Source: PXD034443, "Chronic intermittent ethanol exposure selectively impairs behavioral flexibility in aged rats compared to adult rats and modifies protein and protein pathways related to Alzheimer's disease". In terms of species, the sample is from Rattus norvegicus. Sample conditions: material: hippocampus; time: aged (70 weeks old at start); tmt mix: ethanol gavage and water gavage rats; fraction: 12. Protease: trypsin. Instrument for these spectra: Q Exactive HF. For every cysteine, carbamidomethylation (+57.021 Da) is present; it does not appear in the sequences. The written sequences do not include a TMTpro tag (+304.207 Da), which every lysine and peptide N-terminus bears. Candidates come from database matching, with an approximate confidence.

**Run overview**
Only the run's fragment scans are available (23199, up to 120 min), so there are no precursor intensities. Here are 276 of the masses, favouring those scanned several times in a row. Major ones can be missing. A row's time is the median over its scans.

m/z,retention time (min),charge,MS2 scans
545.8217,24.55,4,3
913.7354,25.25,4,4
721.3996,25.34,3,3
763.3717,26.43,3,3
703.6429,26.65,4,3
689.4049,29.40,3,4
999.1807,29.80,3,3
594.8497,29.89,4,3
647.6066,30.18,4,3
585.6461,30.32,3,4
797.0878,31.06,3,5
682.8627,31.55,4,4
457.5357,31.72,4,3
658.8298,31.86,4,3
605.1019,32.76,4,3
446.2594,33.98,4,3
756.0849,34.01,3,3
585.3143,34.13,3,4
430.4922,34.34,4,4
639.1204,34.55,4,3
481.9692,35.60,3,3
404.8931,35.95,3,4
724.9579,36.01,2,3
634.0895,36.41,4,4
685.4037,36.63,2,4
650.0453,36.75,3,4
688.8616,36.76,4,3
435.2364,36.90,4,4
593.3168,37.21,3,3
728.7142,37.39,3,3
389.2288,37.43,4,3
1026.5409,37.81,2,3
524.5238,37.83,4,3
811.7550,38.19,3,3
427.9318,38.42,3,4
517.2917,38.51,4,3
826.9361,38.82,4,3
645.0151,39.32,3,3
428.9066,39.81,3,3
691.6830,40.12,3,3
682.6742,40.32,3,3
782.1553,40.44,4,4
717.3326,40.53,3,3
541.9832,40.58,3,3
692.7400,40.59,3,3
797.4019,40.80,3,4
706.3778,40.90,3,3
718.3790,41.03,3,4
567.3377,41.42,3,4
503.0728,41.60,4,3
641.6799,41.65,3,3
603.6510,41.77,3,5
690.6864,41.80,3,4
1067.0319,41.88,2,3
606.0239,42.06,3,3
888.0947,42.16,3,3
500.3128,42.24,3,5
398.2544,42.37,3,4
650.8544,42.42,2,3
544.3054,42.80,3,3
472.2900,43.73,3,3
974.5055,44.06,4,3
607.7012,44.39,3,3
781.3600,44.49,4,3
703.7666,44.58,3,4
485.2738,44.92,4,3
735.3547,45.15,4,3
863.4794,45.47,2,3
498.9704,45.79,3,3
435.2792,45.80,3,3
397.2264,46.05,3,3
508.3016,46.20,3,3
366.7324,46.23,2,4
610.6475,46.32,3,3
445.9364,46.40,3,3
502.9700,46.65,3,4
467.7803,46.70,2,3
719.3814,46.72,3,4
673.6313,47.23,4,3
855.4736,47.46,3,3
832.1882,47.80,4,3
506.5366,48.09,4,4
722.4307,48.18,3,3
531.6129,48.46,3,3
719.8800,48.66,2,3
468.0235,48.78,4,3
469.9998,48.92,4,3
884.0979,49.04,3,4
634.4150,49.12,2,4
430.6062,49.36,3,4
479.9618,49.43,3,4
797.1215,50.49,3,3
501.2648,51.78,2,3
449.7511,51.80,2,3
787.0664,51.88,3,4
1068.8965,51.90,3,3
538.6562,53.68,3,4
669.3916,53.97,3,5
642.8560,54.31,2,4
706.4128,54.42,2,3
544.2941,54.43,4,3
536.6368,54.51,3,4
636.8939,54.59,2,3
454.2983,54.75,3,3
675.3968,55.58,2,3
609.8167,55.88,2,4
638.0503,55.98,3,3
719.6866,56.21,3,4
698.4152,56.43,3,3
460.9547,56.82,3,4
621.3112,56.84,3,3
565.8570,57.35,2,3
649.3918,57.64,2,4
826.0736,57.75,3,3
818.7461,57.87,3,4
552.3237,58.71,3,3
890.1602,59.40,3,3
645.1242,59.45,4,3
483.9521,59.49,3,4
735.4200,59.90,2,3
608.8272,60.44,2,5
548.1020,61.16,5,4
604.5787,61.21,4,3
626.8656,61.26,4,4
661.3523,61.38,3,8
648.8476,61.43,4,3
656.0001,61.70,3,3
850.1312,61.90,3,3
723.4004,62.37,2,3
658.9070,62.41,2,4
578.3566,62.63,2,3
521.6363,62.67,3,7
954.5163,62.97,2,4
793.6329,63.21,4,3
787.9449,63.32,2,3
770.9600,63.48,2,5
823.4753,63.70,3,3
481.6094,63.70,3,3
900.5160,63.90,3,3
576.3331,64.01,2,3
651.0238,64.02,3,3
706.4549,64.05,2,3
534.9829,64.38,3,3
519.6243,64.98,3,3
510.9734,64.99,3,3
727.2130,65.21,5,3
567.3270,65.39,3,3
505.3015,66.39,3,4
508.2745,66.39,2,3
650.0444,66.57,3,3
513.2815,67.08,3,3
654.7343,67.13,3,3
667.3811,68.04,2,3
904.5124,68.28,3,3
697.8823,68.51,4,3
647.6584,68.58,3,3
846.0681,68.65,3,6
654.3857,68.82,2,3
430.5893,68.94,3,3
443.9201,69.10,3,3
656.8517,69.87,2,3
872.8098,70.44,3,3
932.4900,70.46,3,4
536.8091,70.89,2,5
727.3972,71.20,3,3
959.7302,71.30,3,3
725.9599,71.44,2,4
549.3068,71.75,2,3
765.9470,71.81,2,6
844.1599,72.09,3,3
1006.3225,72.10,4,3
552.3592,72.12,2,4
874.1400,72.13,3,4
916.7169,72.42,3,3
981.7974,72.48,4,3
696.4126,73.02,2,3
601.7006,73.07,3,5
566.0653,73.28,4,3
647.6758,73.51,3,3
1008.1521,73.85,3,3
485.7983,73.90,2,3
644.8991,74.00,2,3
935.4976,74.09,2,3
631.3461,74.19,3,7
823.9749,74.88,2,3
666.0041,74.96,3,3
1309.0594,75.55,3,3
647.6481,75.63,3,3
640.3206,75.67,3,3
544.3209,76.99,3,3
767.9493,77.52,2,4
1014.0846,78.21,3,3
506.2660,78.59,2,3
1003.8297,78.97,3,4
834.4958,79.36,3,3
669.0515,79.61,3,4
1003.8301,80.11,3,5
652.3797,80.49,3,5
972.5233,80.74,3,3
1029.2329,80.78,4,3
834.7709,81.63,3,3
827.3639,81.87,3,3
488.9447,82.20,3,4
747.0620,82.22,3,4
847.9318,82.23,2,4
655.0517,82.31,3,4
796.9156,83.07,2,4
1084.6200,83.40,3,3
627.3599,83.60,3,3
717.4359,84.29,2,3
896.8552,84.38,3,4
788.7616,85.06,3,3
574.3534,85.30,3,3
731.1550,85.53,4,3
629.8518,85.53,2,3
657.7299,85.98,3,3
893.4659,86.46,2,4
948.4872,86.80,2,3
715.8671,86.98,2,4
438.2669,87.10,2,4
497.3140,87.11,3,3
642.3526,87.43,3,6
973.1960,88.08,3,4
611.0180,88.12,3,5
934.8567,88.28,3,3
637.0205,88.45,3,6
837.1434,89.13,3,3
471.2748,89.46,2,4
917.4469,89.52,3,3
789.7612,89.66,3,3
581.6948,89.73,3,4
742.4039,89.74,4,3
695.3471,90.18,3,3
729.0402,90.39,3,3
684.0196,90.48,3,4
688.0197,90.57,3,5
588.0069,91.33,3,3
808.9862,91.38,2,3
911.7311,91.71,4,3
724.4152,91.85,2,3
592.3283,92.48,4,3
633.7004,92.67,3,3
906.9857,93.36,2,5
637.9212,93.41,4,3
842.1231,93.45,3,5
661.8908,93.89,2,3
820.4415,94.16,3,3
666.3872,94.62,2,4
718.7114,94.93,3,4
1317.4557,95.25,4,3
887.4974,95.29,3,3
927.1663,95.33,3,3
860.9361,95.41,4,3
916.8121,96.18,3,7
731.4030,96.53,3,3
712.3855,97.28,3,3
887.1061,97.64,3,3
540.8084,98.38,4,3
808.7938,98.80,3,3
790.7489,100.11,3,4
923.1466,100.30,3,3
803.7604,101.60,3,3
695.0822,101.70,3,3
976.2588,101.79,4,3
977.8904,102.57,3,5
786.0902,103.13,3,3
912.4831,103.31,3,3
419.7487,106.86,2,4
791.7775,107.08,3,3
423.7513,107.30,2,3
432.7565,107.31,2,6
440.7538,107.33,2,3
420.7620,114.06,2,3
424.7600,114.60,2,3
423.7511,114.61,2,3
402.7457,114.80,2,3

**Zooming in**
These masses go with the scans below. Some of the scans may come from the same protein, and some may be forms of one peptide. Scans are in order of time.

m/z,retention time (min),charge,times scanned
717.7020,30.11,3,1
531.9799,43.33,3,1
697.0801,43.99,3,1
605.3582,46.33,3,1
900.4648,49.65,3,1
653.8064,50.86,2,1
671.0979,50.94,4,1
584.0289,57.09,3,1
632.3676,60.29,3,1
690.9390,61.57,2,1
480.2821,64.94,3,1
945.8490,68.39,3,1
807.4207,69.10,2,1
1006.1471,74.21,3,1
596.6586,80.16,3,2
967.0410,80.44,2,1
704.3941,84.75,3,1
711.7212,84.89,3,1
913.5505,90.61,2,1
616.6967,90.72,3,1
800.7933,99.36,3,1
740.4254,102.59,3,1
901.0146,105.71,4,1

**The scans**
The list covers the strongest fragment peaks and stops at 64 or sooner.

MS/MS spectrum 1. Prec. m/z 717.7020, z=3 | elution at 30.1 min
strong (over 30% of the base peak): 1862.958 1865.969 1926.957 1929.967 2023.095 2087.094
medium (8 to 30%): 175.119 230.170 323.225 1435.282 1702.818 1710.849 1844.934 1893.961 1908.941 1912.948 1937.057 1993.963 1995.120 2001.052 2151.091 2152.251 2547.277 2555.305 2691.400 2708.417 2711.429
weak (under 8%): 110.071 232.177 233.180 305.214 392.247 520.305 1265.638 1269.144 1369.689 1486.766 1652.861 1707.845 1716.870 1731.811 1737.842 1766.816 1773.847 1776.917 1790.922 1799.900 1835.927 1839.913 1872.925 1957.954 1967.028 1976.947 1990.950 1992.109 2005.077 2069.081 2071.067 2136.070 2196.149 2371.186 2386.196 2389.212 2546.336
Peptide call: SQM(ox)EEEKTEM(ox)IR
Probability correct: 0.90
From: 1-phosphatidylinositol 4,5-bisphosphate phosphodiesterase beta-1 (Plcb1, P10687)
Fragment annotation:
- y1 +R, 175.119
- b1 +S, 392.247
- b2 +Q, 520.305
- b7, 1486.766
- b9 +TE, 1716.870
- b9-CH4SO, 1652.861
- b10-CH4SO, 1799.900
- parent, 2151.091
- tag ion, 305.214

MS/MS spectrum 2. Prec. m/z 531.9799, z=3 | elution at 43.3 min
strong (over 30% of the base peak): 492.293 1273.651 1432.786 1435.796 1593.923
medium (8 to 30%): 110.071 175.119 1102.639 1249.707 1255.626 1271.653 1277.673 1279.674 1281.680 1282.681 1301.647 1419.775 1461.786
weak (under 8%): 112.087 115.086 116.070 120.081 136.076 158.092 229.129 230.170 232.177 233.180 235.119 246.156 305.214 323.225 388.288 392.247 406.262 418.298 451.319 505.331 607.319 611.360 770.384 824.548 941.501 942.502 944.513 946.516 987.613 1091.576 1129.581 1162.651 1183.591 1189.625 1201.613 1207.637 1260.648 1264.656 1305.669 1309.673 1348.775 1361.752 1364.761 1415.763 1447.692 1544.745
Peptide call: SKYDFVAR
Probability correct: 0.99
From: Epidermal growth factor receptor kinase substrate 8 (Eps8, F1M3L7)
Fragment annotation:
- y1 +R, 175.119
- y2 +A, 246.156
- y4 +FV, 492.293
- y5 +D, 607.319
- y6 +Y, 770.384
- b1 +S, 392.247
- b2 +K, 824.548
- b3 +Y, 987.613
- b4 +D, 1102.639
- b5 +F, 1249.707
- b6 +V, 1348.775
- y1-NH3, 158.092
- y2-NH3, 229.129
- parent, 1593.923
- imm. R-NH3, 112.087
- imm. F, 120.081
- imm. Y, 136.076
- tag ion, 305.214

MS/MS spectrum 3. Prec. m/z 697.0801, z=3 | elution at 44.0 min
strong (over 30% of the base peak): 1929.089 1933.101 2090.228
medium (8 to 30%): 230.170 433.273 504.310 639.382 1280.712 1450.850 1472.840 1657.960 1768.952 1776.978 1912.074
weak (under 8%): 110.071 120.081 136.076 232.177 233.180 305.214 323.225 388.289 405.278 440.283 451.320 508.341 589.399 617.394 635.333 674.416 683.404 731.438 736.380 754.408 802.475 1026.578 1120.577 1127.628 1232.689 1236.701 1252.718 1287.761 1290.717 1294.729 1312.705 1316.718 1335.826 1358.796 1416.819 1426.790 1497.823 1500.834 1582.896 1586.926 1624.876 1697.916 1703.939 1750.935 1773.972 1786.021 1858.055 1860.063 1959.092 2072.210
Peptide call: QALGGATKDMGK
Probability correct: 0.99
From: Complexin-1 (Cplx1, P63041) (or a close relative)
Fragment annotation:
- y1 +K, 451.320
- y2 +G, 508.341
- y3 +M, 639.382
- y4 +D, 754.408
- y6 +TK, 1287.761
- y7 +A, 1358.796
- y9 +GG, 1472.840
- b1 +Q, 433.273
- b2 +A, 504.310
- b3 +L, 617.394
- b4 +G, 674.416
- b5 +G, 731.438
- b6 +A, 802.475
- b8 +TK, 1335.826
- b9 +D, 1450.850
- a1, 405.278
- a3, 589.399
- tag ion, 305.214

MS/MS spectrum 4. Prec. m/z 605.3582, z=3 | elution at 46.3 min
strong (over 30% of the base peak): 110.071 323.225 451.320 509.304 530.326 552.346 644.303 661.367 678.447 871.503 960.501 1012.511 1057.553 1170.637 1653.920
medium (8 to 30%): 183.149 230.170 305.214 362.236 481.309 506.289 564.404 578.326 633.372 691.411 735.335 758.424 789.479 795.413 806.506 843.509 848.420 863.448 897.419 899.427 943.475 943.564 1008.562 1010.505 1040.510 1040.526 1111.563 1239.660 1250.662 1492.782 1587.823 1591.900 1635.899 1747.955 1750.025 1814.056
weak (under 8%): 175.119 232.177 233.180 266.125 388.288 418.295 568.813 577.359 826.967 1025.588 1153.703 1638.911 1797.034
Peptide call: PQMPIHQNLK
Probability correct: 0.99
From: phosphatidylinositol-3,5-bisphosphate 3-phosphatase (Mtmr1, A0A8I5Y1D5)
Fragment annotation:
- y1 +K, 451.320
- y2 +L, 564.404
- y3 +N, 678.447
- y4 +Q, 806.506
- y5 +H, 943.564
- y7 +PI, 1153.703
- y7++, 577.359
- b2 +PQ, 530.326
- b3 +M, 661.367
- b4 +P, 758.424
- b5 +I, 871.503
- b6 +H, 1008.562
- b7++ +Q, 568.813
- b8 +N, 1250.662
- y4-NH3, 789.479
- a3, 633.372
- a5, 843.509
- parent, 1814.056
- imm. H, 110.071
- tag ion, 305.214

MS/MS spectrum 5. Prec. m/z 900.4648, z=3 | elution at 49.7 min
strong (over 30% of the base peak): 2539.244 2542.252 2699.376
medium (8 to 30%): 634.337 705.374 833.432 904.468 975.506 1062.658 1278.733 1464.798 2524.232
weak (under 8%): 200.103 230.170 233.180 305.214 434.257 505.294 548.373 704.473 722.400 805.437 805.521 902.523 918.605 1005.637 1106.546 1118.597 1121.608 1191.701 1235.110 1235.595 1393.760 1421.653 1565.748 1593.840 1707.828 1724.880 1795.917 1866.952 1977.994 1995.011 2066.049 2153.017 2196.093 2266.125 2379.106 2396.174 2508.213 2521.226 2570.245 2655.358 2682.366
Peptide call: EAEAQAAMEAN(deam)SEGSLTRPK
Probability correct: 0.99
From: Complexin-1 (Cplx1, P63041)
Fragment annotation:
- y2 +PK, 548.373
- y3 +R, 704.473
- y4 +T, 805.521
- y5 +L, 918.605
- y6 +S, 1005.637
- y7 +G, 1062.658
- y8 +E, 1191.701
- y9 +S, 1278.733
- y10 +N(deam), 1393.760
- y11 +A, 1464.798
- y12 +E, 1593.840
- y13 +M, 1724.880
- y14 +A, 1795.917
- y15 +A, 1866.952
- y16 +Q, 1995.011
- y17 +A, 2066.049
- y19 +AE, 2266.125
- b1 +E, 434.257
- b2 +A, 505.294
- b3 +E, 634.337
- b4 +A, 705.374
- b5 +Q, 833.432
- b6 +A, 904.468
- b7 +A, 975.506
- b8 +M, 1106.546
- b9 +E, 1235.595
- b11 +AN(deam), 1421.653
- y16-NH3, 1977.994
- a5, 805.437
- parent, 2699.376
- internal-AQ, 200.103
- tag ion, 305.214

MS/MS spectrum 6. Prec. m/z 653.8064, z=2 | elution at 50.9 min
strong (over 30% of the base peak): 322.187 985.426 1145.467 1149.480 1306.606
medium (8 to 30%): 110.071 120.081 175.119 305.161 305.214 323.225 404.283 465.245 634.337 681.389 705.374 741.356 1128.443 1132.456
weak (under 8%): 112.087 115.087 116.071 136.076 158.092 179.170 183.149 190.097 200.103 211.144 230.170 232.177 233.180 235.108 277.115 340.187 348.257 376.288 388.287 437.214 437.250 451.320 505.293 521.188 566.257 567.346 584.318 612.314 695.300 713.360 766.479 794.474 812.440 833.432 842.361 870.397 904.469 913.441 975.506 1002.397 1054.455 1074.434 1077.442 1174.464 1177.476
Peptide call: CFEEDFR
Probability correct: 0.99
From: Striatin-interacting protein 1 (Strip1, G3V8E2)
Fragment annotation:
- y1 +R, 175.119
- y2 +F, 322.187
- y3 +D, 437.214
- y4 +E, 566.257
- y5 +E, 695.300
- y6 +F, 842.361
- b1 +C, 465.245
- b2 +F, 612.314
- b3 +E, 741.356
- b4 +E, 870.397
- b5 +D, 985.426
- y1-NH3, 158.092
- y2-NH3, 305.161
- a1, 437.250
- a2, 584.318
- a3, 713.360
- parent, 1306.606
- internal-FEED, 521.188
- imm. R-NH3, 112.087
- imm. F, 120.081
- tag ion, 305.214

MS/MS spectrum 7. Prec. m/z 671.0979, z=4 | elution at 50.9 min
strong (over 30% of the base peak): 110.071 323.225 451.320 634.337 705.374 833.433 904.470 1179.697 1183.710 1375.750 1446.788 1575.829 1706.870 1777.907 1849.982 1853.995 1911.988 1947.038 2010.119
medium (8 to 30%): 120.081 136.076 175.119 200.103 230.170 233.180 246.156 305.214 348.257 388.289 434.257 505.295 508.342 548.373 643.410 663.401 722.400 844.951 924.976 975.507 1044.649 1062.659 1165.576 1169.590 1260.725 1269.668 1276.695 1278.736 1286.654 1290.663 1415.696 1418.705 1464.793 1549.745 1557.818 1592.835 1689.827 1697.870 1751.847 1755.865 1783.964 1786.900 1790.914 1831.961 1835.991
Compared with scan 5, this peptide measures about 18.01 Da lighter. Shared peaks include that scan's b3, b4, b5, b6, b7, y2, y7 and y9. Shifted by that mass: that scan's y10 to 1375.750, y11 to 1446.788, y12 to 1575.829, y13 to 1706.870, y14 to 1777.907.
Peptide call: EAEAQAAMEAN(-nh3)SEGSLTRPK
Probability correct: 0.70
Lower-ranked matches: another sequence or form 0.30
From: Complexin-1 (Cplx1, P63041), if the peptide is right
Fragment annotation:
- y1 +K, 451.320
- y2 +P, 548.373
- y7, 1062.659
- y9 +SE, 1278.736
- y10 +N(-nh3), 1375.750
- y11 +A, 1446.788
- y12 +E, 1575.829
- y13 +M, 1706.870
- y14 +A, 1777.907
- y15++ +A, 924.976
- b1 +E, 434.257
- b2 +A, 505.295
- b3 +E, 634.337
- b4 +A, 705.374
- b5 +Q, 833.433
- b6 +A, 904.470
- b7 +A, 975.507
- y7-H2O, 1044.649
- y9-H2O, 1260.725
- y12-H2O, 1557.818
- internal-AQ, 200.103
- tag ion, 305.214

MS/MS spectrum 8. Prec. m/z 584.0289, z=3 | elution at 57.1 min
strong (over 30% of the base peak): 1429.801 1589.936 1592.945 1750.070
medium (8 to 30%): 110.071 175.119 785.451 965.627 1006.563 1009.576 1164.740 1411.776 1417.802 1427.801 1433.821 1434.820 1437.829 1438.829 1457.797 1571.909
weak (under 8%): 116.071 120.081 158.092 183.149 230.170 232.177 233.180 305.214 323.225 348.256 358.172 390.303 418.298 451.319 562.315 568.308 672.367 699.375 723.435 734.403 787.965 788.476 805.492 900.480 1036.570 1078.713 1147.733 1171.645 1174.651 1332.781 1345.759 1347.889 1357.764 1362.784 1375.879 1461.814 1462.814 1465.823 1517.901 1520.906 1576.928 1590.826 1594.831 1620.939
Peptide call: LKDLSPIAER
Probability correct: 0.99
From: Voltage-gated potassium channel subunit beta-1 (Kcnab1, P63144)
Fragment annotation:
- y1 +R, 175.119
- y6, 672.367
- y7 +L, 785.451
- y8 +D, 900.480
- y9 +K, 1332.781
- b1 +L, 418.298
- b3 +KD, 965.627
- b4 +L, 1078.713
- b7 +SPI, 1375.879
- b9++ +AE, 788.476
- y1-NH3, 158.092
- y3-NH3, 358.172
- y5-NH3, 568.308
- b5-H2O, 1147.733
- a1, 390.303
- a7, 1347.889
- parent, 1750.070
- tag ion, 305.214

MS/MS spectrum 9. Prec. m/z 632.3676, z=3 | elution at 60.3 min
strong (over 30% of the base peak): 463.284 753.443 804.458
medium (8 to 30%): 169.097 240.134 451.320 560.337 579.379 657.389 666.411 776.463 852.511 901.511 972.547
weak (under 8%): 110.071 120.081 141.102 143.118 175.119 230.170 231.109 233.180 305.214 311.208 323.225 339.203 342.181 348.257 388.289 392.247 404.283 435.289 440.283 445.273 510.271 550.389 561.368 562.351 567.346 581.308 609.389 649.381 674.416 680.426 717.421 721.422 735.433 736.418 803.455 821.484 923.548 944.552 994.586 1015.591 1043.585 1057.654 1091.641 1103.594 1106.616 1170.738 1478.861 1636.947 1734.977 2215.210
Peptide call: SAPPFPAAVSSQK
Probability correct: 0.99
From: PH and SEC7 domain-containing protein 1 (Psd, Q9ESQ7)
Fragment annotation:
- y1 +K, 451.320
- y2 +Q, 579.379
- y3 +S, 666.411
- y4 +S, 753.443
- y5 +V, 852.511
- y6 +A, 923.548
- y7 +A, 994.586
- y8 +P, 1091.641
- b1 +S, 392.247
- b2 +A, 463.284
- b3 +P, 560.337
- b4 +P, 657.389
- b5 +F, 804.458
- b6 +P, 901.511
- b7 +A, 972.547
- b8 +A, 1043.585
- y2-H2O, 561.368
- y2-NH3, 562.351
- y3-NH3, 649.381
- y4-H2O, 735.433
- y4-NH3, 736.418
- b2-H2O, 445.273
- a2, 435.289
- a5, 776.463
- a7, 944.552
- a8, 1015.591
- internal-AP-CO, 141.102
- internal-AP, 169.097
- internal-PAA, 240.134
- internal-PAAV, 339.203
- internal-PPF, 342.181
- internal-PPFPA, 510.271
- internal-PPFPAA, 581.308
- imm. F, 120.081
- tag ion, 305.214

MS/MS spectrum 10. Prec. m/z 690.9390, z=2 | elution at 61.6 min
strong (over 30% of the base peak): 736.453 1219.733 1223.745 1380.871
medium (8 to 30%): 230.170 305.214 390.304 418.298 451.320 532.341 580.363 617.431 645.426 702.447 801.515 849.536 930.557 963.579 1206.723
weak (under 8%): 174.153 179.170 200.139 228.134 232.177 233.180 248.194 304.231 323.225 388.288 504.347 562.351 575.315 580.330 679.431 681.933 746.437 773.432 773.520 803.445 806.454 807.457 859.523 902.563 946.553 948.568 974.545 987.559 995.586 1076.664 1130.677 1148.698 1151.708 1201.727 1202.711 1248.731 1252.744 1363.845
Peptide call: LNIGVEK
Probability correct: 0.99
From: Sphingosine 1-phosphate receptor 1 (S1pr1, P48303)
Fragment annotation:
- y1 +K, 451.320
- y2 +E, 580.363
- y3 +V, 679.431
- y4 +G, 736.453
- y5 +I, 849.536
- y6 +N, 963.579
- b1 +L, 418.298
- b2 +N, 532.341
- b3 +I, 645.426
- b4 +G, 702.447
- b5 +V, 801.515
- b6 +E, 930.557
- y2-H2O, 562.351
- y6-NH3, 946.553
- a1, 390.304
- a2, 504.347
- a3, 617.431
- a5, 773.520
- a6, 902.563
- parent-H2O++, 681.933
- parent, 1380.871
- tag ion, 305.214

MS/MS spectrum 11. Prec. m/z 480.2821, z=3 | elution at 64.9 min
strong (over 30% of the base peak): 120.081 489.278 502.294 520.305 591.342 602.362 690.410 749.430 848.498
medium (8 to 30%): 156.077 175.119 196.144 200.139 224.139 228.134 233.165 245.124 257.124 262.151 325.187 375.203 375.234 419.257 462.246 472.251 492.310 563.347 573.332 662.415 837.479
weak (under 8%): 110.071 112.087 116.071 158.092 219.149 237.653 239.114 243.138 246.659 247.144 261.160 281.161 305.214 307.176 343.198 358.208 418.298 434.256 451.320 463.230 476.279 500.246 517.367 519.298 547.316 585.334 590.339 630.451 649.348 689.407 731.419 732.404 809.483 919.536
Peptide call: NTAVFINISR
Probability correct: 0.99
From: Glyoxylate reductase/hydroxypyruvate reductase (Grhpr, A0A8J8XIM5)
Fragment annotation:
- y1 +R, 175.119
- y2 +S, 262.151
- y3 +I, 375.234
- y4 +N, 489.278
- y5 +I, 602.362
- y6 +F, 749.430
- y7 +V, 848.498
- y8 +A, 919.536
- b1 +N, 419.257
- b2 +T, 520.305
- b3 +A, 591.342
- b4 +V, 690.410
- b5 +F, 837.479
- y1-NH3, 158.092
- y2-NH3, 245.124
- y3-NH3, 358.208
- y4-NH3, 472.251
- y5-NH3, 585.334
- y6-H2O, 731.419
- y6-NH3, 732.404
- b2-H2O, 502.294
- b3-H2O, 573.332
- a2, 492.310
- a3, 563.347
- a4, 662.415
- a5, 809.483
- internal-IN-CO, 200.139
- internal-VF-CO, 219.149
- internal-IN, 228.134
- internal-FI-CO, 233.165
- internal-VF, 247.144
- internal-FI, 261.160
- internal-FIN, 375.203
- imm. R-NH3, 112.087
- imm. F, 120.081
- tag ion, 305.214

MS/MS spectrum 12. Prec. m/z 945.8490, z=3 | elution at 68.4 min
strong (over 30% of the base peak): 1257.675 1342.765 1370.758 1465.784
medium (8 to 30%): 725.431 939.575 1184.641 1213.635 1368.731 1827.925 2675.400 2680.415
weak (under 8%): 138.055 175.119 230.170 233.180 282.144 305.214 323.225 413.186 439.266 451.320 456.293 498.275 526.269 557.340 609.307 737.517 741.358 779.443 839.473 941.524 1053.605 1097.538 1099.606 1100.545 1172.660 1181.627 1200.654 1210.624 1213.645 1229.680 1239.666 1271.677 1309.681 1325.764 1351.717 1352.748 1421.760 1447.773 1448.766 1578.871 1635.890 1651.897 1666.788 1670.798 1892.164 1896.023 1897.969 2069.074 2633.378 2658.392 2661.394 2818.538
Peptide call: KSDCTGLPPSMLTNPATPLAR
Probability correct: 0.99
From: PiggyBac transposable element derived 5 (Pgbd5, D3ZSZ4)
Fragment annotation:
- y1 +R, 175.119
- y4 +PLA, 456.293
- y5 +T, 557.340
- y7 +PA, 725.431
- y8 +N, 839.473
- y10 +LT, 1053.605
- y11 +M, 1184.641
- y12 +S, 1271.677
- y13 +P, 1368.731
- y14 +P, 1465.784
- y15 +L, 1578.871
- y16 +G, 1635.890
- b1 +K, 737.517
- b3 +SD, 939.575
- b4 +C, 1099.606
- b5 +T, 1200.654
- b6 +G, 1257.675
- b7 +L, 1370.758
- b10 +PPS, 1651.897
- b12 +ML, 1896.023
- y4-NH3, 439.266
- y14-H2O, 1447.773
- y14-NH3, 1448.766
- b6-H2O, 1239.666
- b7-H2O, 1352.748
- b17-H2O++, 1181.627
- a5, 1172.660
- a6, 1229.680
- a7, 1342.765
- internal-PPS, 282.144
- internal-PPSM, 413.186
- internal-PPSML, 526.269
- tag ion, 305.214

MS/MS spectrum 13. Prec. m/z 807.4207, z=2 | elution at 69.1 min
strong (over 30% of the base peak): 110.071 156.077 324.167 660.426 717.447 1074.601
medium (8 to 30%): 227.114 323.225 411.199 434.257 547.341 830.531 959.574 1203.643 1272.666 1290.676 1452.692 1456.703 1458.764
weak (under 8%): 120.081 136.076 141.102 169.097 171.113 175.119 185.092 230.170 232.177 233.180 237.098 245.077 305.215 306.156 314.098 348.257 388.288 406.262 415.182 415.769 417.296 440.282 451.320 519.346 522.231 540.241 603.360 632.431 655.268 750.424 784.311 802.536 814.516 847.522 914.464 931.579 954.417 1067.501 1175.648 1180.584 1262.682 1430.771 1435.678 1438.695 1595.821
Peptide call: ELLGLEDESPAH
Probability correct: 0.99
From: PiggyBac transposable element derived 5 (Pgbd5, D3ZSZ4)
Fragment annotation:
- y1 +H, 156.077
- y2 +A, 227.114
- y3 +P, 324.167
- y4 +S, 411.199
- y5 +E, 540.241
- y6 +D, 655.268
- y7 +E, 784.311
- y9 +GL, 954.417
- y10 +L, 1067.501
- y11 +L, 1180.584
- b1 +E, 434.257
- b2 +L, 547.341
- b3 +L, 660.426
- b4 +G, 717.447
- b5 +L, 830.531
- b6 +E, 959.574
- b7 +D, 1074.601
- b8 +E, 1203.643
- b9 +S, 1290.676
- b11 +PA, 1458.764
- y3-H2O, 306.156
- y5-H2O, 522.231
- b9-H2O, 1272.666
- a1, 406.262
- a2, 519.346
- a3, 632.431
- a5, 802.536
- a6, 931.579
- a8, 1175.648
- a9, 1262.682
- a11, 1430.771
- internal-PA-CO, 141.102
- internal-PA, 169.097
- internal-LG, 171.113
- internal-SP, 185.092
- internal-ED, 245.077
- internal-GLED, 415.182
- imm. H, 110.071
- tag ion, 305.215

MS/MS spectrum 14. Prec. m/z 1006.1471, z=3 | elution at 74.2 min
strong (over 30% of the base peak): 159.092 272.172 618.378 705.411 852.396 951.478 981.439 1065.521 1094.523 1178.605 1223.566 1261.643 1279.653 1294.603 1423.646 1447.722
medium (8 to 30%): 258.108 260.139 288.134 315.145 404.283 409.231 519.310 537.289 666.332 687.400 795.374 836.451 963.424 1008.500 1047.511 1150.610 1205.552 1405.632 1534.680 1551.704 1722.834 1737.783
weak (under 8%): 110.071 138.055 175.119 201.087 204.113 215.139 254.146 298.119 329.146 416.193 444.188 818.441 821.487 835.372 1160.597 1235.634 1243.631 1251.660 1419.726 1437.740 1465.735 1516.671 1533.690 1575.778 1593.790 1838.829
Peptide call: VDVSMDGGLTWQEAELEGEEQHPR
Probability correct: 0.99
From: Sulfite oxidase, mitochondrial (Suox, Q07116)
Fragment annotation:
- y1 +R, 175.119
- y2 +P, 272.172
- y3 +H, 409.231
- y4 +Q, 537.289
- y5 +E, 666.332
- y6 +E, 795.374
- y7 +G, 852.396
- y8 +E, 981.439
- y9 +L, 1094.523
- y10 +E, 1223.566
- y11 +A, 1294.603
- y12 +E, 1423.646
- y13 +Q, 1551.704
- y14 +W, 1737.783
- y15 +T, 1838.829
- b1 +V, 404.283
- b2 +D, 519.310
- b3 +V, 618.378
- b4 +S, 705.411
- b5 +M, 836.451
- b6 +D, 951.478
- b7 +G, 1008.500
- b8 +G, 1065.521
- b9 +L, 1178.605
- b10 +T, 1279.653
- b11 +W, 1465.735
- b12 +Q, 1593.790
- b13 +E, 1722.834
- y7-NH3, 835.372
- y8-H2O, 963.424
- y10-H2O, 1205.552
- y12-H2O, 1405.632
- y13-H2O, 1533.690
- y13-NH3, 1534.680
- b4-H2O, 687.400
- b5-H2O, 818.441
- b8-H2O, 1047.511
- b9-H2O, 1160.597
- b10-H2O, 1261.643
- b11-H2O, 1447.722
- b12-H2O, 1575.778
- a9, 1150.610
- a10, 1251.660
- a11, 1437.740
- internal-EA, 201.087
- internal-LT, 215.139
- internal-QE, 258.108
- internal-TW-CO, 260.139
- internal-TW, 288.134
- internal-WQ, 315.145
- internal-QEA, 329.146
- internal-TWQ, 416.193
- internal-WQE, 444.188
- imm. H, 110.071
- imm. W, 159.092

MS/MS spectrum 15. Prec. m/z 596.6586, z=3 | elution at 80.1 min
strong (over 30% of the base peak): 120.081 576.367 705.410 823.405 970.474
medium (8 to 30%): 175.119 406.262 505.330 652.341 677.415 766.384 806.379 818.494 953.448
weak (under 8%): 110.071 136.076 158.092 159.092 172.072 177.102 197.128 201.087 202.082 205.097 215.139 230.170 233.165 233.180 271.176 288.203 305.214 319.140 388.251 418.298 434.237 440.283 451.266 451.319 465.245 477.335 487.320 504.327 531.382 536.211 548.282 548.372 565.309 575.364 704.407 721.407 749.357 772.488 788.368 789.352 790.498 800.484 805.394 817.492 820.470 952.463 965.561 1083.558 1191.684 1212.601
Peptide call: TVAEIFGNSNYLR
Probability correct: 0.99
From: 26S proteasome non-ATPase regulatory subunit 5 (Psmd5, G3V8G2)
Fragment annotation:
- y1 +R, 175.119
- y2 +L, 288.203
- y3 +Y, 451.266
- y4 +N, 565.309
- y5 +S, 652.341
- y6 +N, 766.384
- y7 +G, 823.405
- y8 +F, 970.474
- y9 +I, 1083.558
- y10 +E, 1212.601
- b1 +T, 406.262
- b2 +V, 505.330
- b3 +A, 576.367
- b4 +E, 705.410
- b5 +I, 818.494
- b6 +F, 965.561
- y1-NH3, 158.092
- y2-NH3, 271.176
- y3-NH3, 434.237
- y4-NH3, 548.282
- y6-NH3, 749.357
- y7-H2O, 805.394
- y7-NH3, 806.379
- y8-H2O, 952.463
- y8-NH3, 953.448
- b2-H2O, 487.320
- b5-H2O, 800.484
- a2, 477.335
- a3, 548.372
- a4, 677.415
- a5, 790.498
- internal-GN, 172.072
- internal-FG-CO, 177.102
- internal-AE, 201.087
- internal-NS, 202.082
- internal-FG, 205.097
- internal-FGN, 319.140
- imm. F, 120.081
- imm. Y, 136.076
- tag ion, 305.214

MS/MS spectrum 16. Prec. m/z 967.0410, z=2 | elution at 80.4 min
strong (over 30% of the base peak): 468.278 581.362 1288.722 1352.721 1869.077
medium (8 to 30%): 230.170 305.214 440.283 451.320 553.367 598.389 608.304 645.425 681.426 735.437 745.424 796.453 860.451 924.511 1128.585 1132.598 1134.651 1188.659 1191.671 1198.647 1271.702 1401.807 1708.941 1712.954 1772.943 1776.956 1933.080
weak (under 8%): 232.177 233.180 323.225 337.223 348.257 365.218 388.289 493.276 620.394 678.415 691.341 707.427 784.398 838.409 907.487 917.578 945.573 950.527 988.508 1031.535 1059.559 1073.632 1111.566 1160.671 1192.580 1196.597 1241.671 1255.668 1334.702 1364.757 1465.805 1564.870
Peptide call: YLPGPLQDM(ox)FK
Probability correct: 0.99
From: Complexin-1 (Cplx1, P63041) (or a close relative)
Fragment annotation:
- y1 +K, 451.320
- y2 +F, 598.389
- y3 +M(ox), 745.424
- y4 +D, 860.451
- y5 +Q, 988.508
- y7 +PL, 1198.647
- y8 +G, 1255.668
- y9 +P, 1352.721
- y10 +L, 1465.805
- b1 +Y, 468.278
- b2 +L, 581.362
- b3 +P, 678.415
- b4 +G, 735.437
- b6 +PL, 945.573
- b7 +Q, 1073.632
- b8 +D, 1188.659
- y3-CH4SO, 681.426
- y4-CH4SO, 796.453
- y5-CH4SO, 924.511
- y7-CH4SO, 1134.651
- y8-CH4SO, 1191.671
- y9-CH4SO, 1288.722
- y9-H2O, 1334.702
- y10-CH4SO, 1401.807
- b9-CH4SO, 1271.702
- a1, 440.283
- a2, 553.367
- a6, 917.578
- a8, 1160.671
- parent, 1933.080
- internal-LPGP, 365.218
- internal-PGPLQ, 493.276
- internal-PGPLQD, 608.304
- tag ion, 305.214

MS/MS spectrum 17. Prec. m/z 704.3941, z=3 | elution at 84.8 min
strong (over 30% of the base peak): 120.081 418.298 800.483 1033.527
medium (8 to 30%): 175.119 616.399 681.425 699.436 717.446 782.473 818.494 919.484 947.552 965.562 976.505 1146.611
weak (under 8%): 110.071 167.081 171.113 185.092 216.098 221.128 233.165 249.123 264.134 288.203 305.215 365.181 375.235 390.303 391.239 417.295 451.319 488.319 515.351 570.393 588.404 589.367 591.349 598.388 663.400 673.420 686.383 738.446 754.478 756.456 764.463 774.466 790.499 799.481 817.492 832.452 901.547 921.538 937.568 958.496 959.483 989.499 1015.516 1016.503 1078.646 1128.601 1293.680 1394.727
Peptide call: LPTTTFIGGSENTLSLR
Probability correct: 0.99
From: 2-oxoglutarate dehydrogenase-like, mitochondrial (Ogdhl, D3ZQD3)
Fragment annotation:
- y1 +R, 175.119
- y2 +L, 288.203
- y3 +S, 375.235
- y4 +L, 488.319
- y5 +T, 589.367
- y7 +EN, 832.452
- y8 +S, 919.484
- y9 +G, 976.505
- y10 +G, 1033.527
- y11 +I, 1146.611
- y12 +F, 1293.680
- y13 +T, 1394.727
- b1 +L, 418.298
- b2 +P, 515.351
- b3 +T, 616.399
- b4 +T, 717.446
- b5 +T, 818.494
- b6 +F, 965.562
- b7 +I, 1078.646
- y6-NH3, 686.383
- y9-H2O, 958.496
- y9-NH3, 959.483
- y10-H2O, 1015.516
- y10-NH3, 1016.503
- y11-H2O, 1128.601
- b3-H2O, 598.388
- b4-H2O, 699.436
- b5-H2O, 800.483
- b6-H2O, 947.552
- a1, 390.303
- a3, 588.404
- a5, 790.499
- a6, 937.568
- internal-IG, 171.113
- internal-NT, 216.098
- internal-TF-CO, 221.128
- internal-TF, 249.123
- imm. F, 120.081
- tag ion, 305.215

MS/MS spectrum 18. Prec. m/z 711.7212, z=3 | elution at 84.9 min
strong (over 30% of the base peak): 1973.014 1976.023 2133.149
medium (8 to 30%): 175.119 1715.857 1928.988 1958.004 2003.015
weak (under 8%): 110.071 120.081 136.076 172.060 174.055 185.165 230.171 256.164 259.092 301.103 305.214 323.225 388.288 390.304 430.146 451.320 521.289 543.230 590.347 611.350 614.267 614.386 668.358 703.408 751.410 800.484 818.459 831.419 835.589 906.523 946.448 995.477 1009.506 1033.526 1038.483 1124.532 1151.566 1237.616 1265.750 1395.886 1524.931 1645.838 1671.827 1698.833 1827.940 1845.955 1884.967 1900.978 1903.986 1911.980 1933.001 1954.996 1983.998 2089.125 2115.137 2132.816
Peptide call: LPTTTFIGGSENTLSLR, carrying a sodium ion in place of a proton (+21.982 Da) at an undetermined site
Probability correct: 0.40
Lower-ranked matches: another sequence or form 0.60
From: 2-oxoglutarate dehydrogenase-like, mitochondrial (Ogdhl, D3ZQD3), if the peptide is right
Fragment annotation:
- y1 +R, 175.119
- y6, 703.408
- y16, 1715.857
- b13, 1645.838
- b15 +LS, 1845.955
- y10-NH3, 1038.483
- y11-NH3, 1151.566
- y16-NH3, 1698.833
- b5-H2O, 800.484
- b15-H2O, 1827.940
- a1, 390.304
- parent, 2133.149
- imm. F, 120.081
- tag ion, 305.214

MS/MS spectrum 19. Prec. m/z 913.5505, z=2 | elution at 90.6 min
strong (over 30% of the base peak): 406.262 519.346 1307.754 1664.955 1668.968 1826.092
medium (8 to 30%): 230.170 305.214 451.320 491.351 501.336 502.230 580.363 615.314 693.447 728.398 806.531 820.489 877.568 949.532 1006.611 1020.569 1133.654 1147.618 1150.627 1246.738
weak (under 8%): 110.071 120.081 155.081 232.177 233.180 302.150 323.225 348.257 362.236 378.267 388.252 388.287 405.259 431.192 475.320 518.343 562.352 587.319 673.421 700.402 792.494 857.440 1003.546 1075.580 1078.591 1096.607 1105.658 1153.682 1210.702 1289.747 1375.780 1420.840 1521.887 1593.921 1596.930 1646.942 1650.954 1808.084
Peptide call: TIPGFEALIEK
Probability correct: 0.99
From: phosphatidylinositol-3,5-bisphosphate 3-phosphatase (Mtmr1, A0A8I5Y1D5)
Fragment annotation:
- y1 +K, 451.320
- y2 +E, 580.363
- y3 +I, 693.447
- y4 +L, 806.531
- y5 +A, 877.568
- y6 +E, 1006.611
- y7 +F, 1153.682
- y8 +G, 1210.702
- y9 +P, 1307.754
- y10 +I, 1420.840
- b1 +T, 406.262
- b2 +I, 519.346
- b4 +PG, 673.421
- b5 +F, 820.489
- b6 +E, 949.532
- b7 +A, 1020.569
- b8 +L, 1133.654
- b9 +I, 1246.738
- b10 +E, 1375.780
- y2-H2O, 562.352
- y9-H2O, 1289.747
- b2-H2O, 501.336
- a1, 378.267
- a2, 491.351
- a5, 792.494
- a8, 1105.658
- parent, 1826.092
- internal-PG, 155.081
- internal-PGF, 302.150
- internal-PGFE, 431.192
- internal-PGFEA, 502.230
- internal-PGFEAL, 615.314
- imm. F, 120.081
- tag ion, 305.214

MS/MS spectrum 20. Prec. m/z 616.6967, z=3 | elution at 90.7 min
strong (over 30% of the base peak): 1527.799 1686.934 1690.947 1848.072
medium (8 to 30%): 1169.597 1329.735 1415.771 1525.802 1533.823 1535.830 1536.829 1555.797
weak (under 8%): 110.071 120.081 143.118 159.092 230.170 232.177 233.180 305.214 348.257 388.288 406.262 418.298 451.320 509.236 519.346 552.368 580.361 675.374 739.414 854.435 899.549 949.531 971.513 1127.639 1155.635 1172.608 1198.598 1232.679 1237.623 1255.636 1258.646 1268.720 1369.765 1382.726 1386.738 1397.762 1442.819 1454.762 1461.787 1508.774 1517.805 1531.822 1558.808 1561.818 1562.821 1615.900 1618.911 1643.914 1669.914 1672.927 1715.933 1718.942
Peptide call: TIPGFEALIEK plus a sodium ion in place of a proton (+21.982 Da), site not determined
Probability correct: 0.40
Lower-ranked matches: another sequence or form 0.60
From: phosphatidylinositol-3,5-bisphosphate 3-phosphatase (Mtmr1, A0A8I5Y1D5), if the peptide is right
Fragment annotation:
- y1 +K, 451.320
- y2 +E, 580.361
- y8, 1232.679
- y9 +P, 1329.735
- y10 +I, 1442.819
- b1 +T, 406.262
- b2 +I, 519.346
- b6, 971.513
- b8 +AL, 1155.635
- b9 +I, 1268.720
- b10 +E, 1397.762
- a8, 1127.639
- a10, 1369.765
- parent, 1848.072
- imm. F, 120.081
- tag ion, 305.214

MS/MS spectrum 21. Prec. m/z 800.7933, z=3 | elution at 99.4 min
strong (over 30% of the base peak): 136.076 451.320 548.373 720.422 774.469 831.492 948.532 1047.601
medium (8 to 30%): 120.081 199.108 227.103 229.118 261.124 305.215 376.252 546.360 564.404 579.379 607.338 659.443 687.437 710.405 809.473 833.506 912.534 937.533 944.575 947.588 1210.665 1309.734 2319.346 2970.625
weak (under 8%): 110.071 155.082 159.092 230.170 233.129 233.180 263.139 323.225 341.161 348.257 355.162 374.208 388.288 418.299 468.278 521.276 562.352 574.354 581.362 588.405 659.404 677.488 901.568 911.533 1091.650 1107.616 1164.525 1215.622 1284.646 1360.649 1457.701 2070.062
Peptide call: STGGILDVYVFLGPEPK
Probability correct: 0.99
From: Lysosomal alpha-glucosidase (Gaa, Q6P7A9)
Fragment annotation:
- y1 +K, 451.320
- y2 +P, 548.373
- y4 +PE, 774.469
- y5 +G, 831.492
- y6 +L, 944.575
- y7 +F, 1091.650
- b4, 607.338
- b5 +I, 720.422
- b6 +L, 833.506
- b7 +D, 948.532
- b8 +V, 1047.601
- b9 +Y, 1210.665
- b10 +V, 1309.734
- y3-H2O, 659.404
- internal-GP, 155.082
- internal-PE-CO, 199.108
- internal-PE, 227.103
- internal-LD, 229.118
- internal-VY, 263.139
- imm. F, 120.081
- imm. Y, 136.076
- tag ion, 305.215
Apparently also in the isolation window: YLEVQYDCVPYIFVCPGTLQK (4+), giving y2 579.379, b2 581.362, b3 710.405, b4 809.473, b5 937.533, y6 947.588, y7 1107.616, b7 1215.622

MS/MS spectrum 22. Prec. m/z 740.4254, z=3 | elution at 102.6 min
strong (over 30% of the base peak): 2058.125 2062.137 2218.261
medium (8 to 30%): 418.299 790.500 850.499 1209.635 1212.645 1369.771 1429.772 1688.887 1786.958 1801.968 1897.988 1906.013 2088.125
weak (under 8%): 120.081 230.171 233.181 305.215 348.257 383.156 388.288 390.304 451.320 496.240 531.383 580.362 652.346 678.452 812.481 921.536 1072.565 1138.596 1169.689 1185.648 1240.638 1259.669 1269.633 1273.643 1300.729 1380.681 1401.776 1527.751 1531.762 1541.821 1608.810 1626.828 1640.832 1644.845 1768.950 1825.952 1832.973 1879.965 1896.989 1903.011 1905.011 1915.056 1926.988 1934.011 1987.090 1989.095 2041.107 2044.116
Peptide call: LIFGDALLMEPLEK with a sodium ion in place of a proton (+21.982 Da); the site is not settled
Probability correct: 0.90
From: 1-phosphatidylinositol 4,5-bisphosphate phosphodiesterase beta-1 (Plcb1, P10687)
Fragment annotation:
- y1 +K, 451.320
- y2 +E, 580.362
- y4 +PL, 790.500
- y6 +ME(na), 1072.565
- y7 +L, 1185.648
- y9 +AL, 1369.771
- y11 +GD, 1541.821
- y12 +F, 1688.887
- y13 +I, 1801.968
- b1 +L, 418.299
- b2 +I, 531.383
- b3 +F, 678.452
- b5 +GD, 850.499
- b6 +A, 921.536
- b10, 1429.772
- b13 +PLE, 1768.950
- a1, 390.304
- a10, 1401.776
- imm. F, 120.081
- tag ion, 305.215

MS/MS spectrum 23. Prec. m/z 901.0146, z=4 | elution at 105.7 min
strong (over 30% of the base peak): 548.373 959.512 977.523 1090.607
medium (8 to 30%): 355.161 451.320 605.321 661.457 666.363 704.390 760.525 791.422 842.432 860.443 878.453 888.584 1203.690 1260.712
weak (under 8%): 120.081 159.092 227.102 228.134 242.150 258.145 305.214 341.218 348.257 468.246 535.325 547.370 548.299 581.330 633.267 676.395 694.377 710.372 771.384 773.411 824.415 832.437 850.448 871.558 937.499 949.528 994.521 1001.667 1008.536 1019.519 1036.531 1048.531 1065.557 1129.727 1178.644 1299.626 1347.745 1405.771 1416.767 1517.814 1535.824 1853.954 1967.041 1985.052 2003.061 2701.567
Peptide call: NEGVSSVLLGSSTPEQLIENLGAIQVLPK
Probability correct: 0.99
From: Voltage-gated potassium channel subunit beta-1 (Kcnab1, P63144)
Fragment annotation:
- y1 +K, 451.320
- y2 +P, 548.373
- y3 +L, 661.457
- y4 +V, 760.525
- y5 +Q, 888.584
- y6 +I, 1001.667
- y8 +GA, 1129.727
- b2 +NE, 548.299
- b3 +G, 605.321
- b4 +V, 704.390
- b5 +S, 791.422
- b6 +S, 878.453
- b7 +V, 977.523
- b8 +L, 1090.607
- b9 +L, 1203.690
- b10 +G, 1260.712
- b11 +S, 1347.745
- b13 +ST, 1535.824
- b17, 2003.061
- y5-NH3, 871.558
- b5-H2O, 773.411
- b6-H2O, 860.443
- b7-H2O, 959.512
- b12-H2O, 1416.767
- b13-H2O, 1517.814
- b17-H2O, 1985.052
- a4, 676.395
- a7, 949.528
- internal-PE, 227.102
- internal-NL, 228.134
- internal-QL, 242.150
- internal-LGS, 258.145
- internal-IQV, 341.218
- internal-PEQ, 355.161
- internal-PEQL, 468.246
- internal-PEQLI, 581.330
- internal-PEQLIE, 710.372
- tag ion, 305.214

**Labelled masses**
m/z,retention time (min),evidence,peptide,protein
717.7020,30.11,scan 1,SQM(ox)EEEKTEM(ox)IR,Plcb1
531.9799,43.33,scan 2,SKYDFVAR,Eps8
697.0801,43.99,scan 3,QALGGATKDMGK,Cplx1 (or a close relative)
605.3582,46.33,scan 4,PQMPIHQNLK,Mtmr1
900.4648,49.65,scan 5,EAEAQAAMEAN(deam)SEGSLTRPK,Cplx1
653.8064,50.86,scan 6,CFEEDFR,Strip1
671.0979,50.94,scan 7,EAEAQAAMEAN(-nh3)SEGSLTRPK (uncertain),"Cplx1, if the peptide is right"
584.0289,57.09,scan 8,LKDLSPIAER,Kcnab1
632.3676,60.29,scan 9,SAPPFPAAVSSQK,Psd
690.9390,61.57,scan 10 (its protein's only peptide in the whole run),LNIGVEK,S1pr1 (rests on one peptide)
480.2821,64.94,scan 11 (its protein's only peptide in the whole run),NTAVFINISR,Grhpr (rests on one peptide)
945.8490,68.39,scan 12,KSDCTGLPPSMLTNPATPLAR,Pgbd5
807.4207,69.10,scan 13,ELLGLEDESPAH,Pgbd5
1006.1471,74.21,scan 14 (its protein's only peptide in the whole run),VDVSMDGGLTWQEAELEGEEQHPR,Suox (rests on one peptide)
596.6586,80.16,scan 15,TVAEIFGNSNYLR,Psmd5
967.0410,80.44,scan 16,YLPGPLQDM(ox)FK,Cplx1 (or a close relative)
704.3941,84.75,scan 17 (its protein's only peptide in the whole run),LPTTTFIGGSENTLSLR,Ogdhl (rests on one peptide)
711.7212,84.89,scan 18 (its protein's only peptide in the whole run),LPTTTFIGGSENTLSLR + a sodium ion in place of a proton (+21.982 Da) (site open) (only a guess),"Ogdhl, if the peptide is right (rests on one peptide)"
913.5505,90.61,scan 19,TIPGFEALIEK,Mtmr1
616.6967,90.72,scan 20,"TIPGFEALIEK and a sodium ion in place of a proton (+21.982 Da), position not fixed by the fragments (only a guess)","Mtmr1, if the peptide is right"
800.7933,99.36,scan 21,STGGILDVYVFLGPEPK,Gaa
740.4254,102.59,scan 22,LIFGDALLMEPLEK with a sodium ion in place of a proton (+21.982 Da) (unlocalised),Plcb1
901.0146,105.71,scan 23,NEGVSSVLLGSSTPEQLIENLGAIQVLPK,Kcnab1

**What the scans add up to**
- Scans 1 and 22: 2 peptides of 1-phosphatidylinositol 4,5-bisphosphate phosphodiesterase beta-1 (Plcb1, P10687). These scans cover residues 430-443 and 1089-1100 of its 1216 residues.
- Scans 3, 5 and 16: 3 peptides of Complexin-1 (Cplx1, P63041). These scans cover residues 7-18, 79-98 and 123-133 of its 134 residues. 2 of the peptides could also come from a close relative. Scan 7 may belong here too.
- Scans 4 and 19: 2 peptides of phosphatidylinositol-3,5-bisphosphate 3-phosphatase (Mtmr1, A0A8I5Y1D5). These scans cover residues 486-496 and 634-643 of its 689 residues. Scan 20 may belong here too.
- Scans 8 and 23: 2 peptides of Voltage-gated potassium channel subunit beta-1 (Kcnab1, P63144). These scans cover residues 323-332 and 348-376 of its 401 residues.
- Scans 12 and 13: 2 peptides of PiggyBac transposable element derived 5 (Pgbd5, D3ZSZ4). These scans cover residues 369-389 and 512-523 of its 523 residues.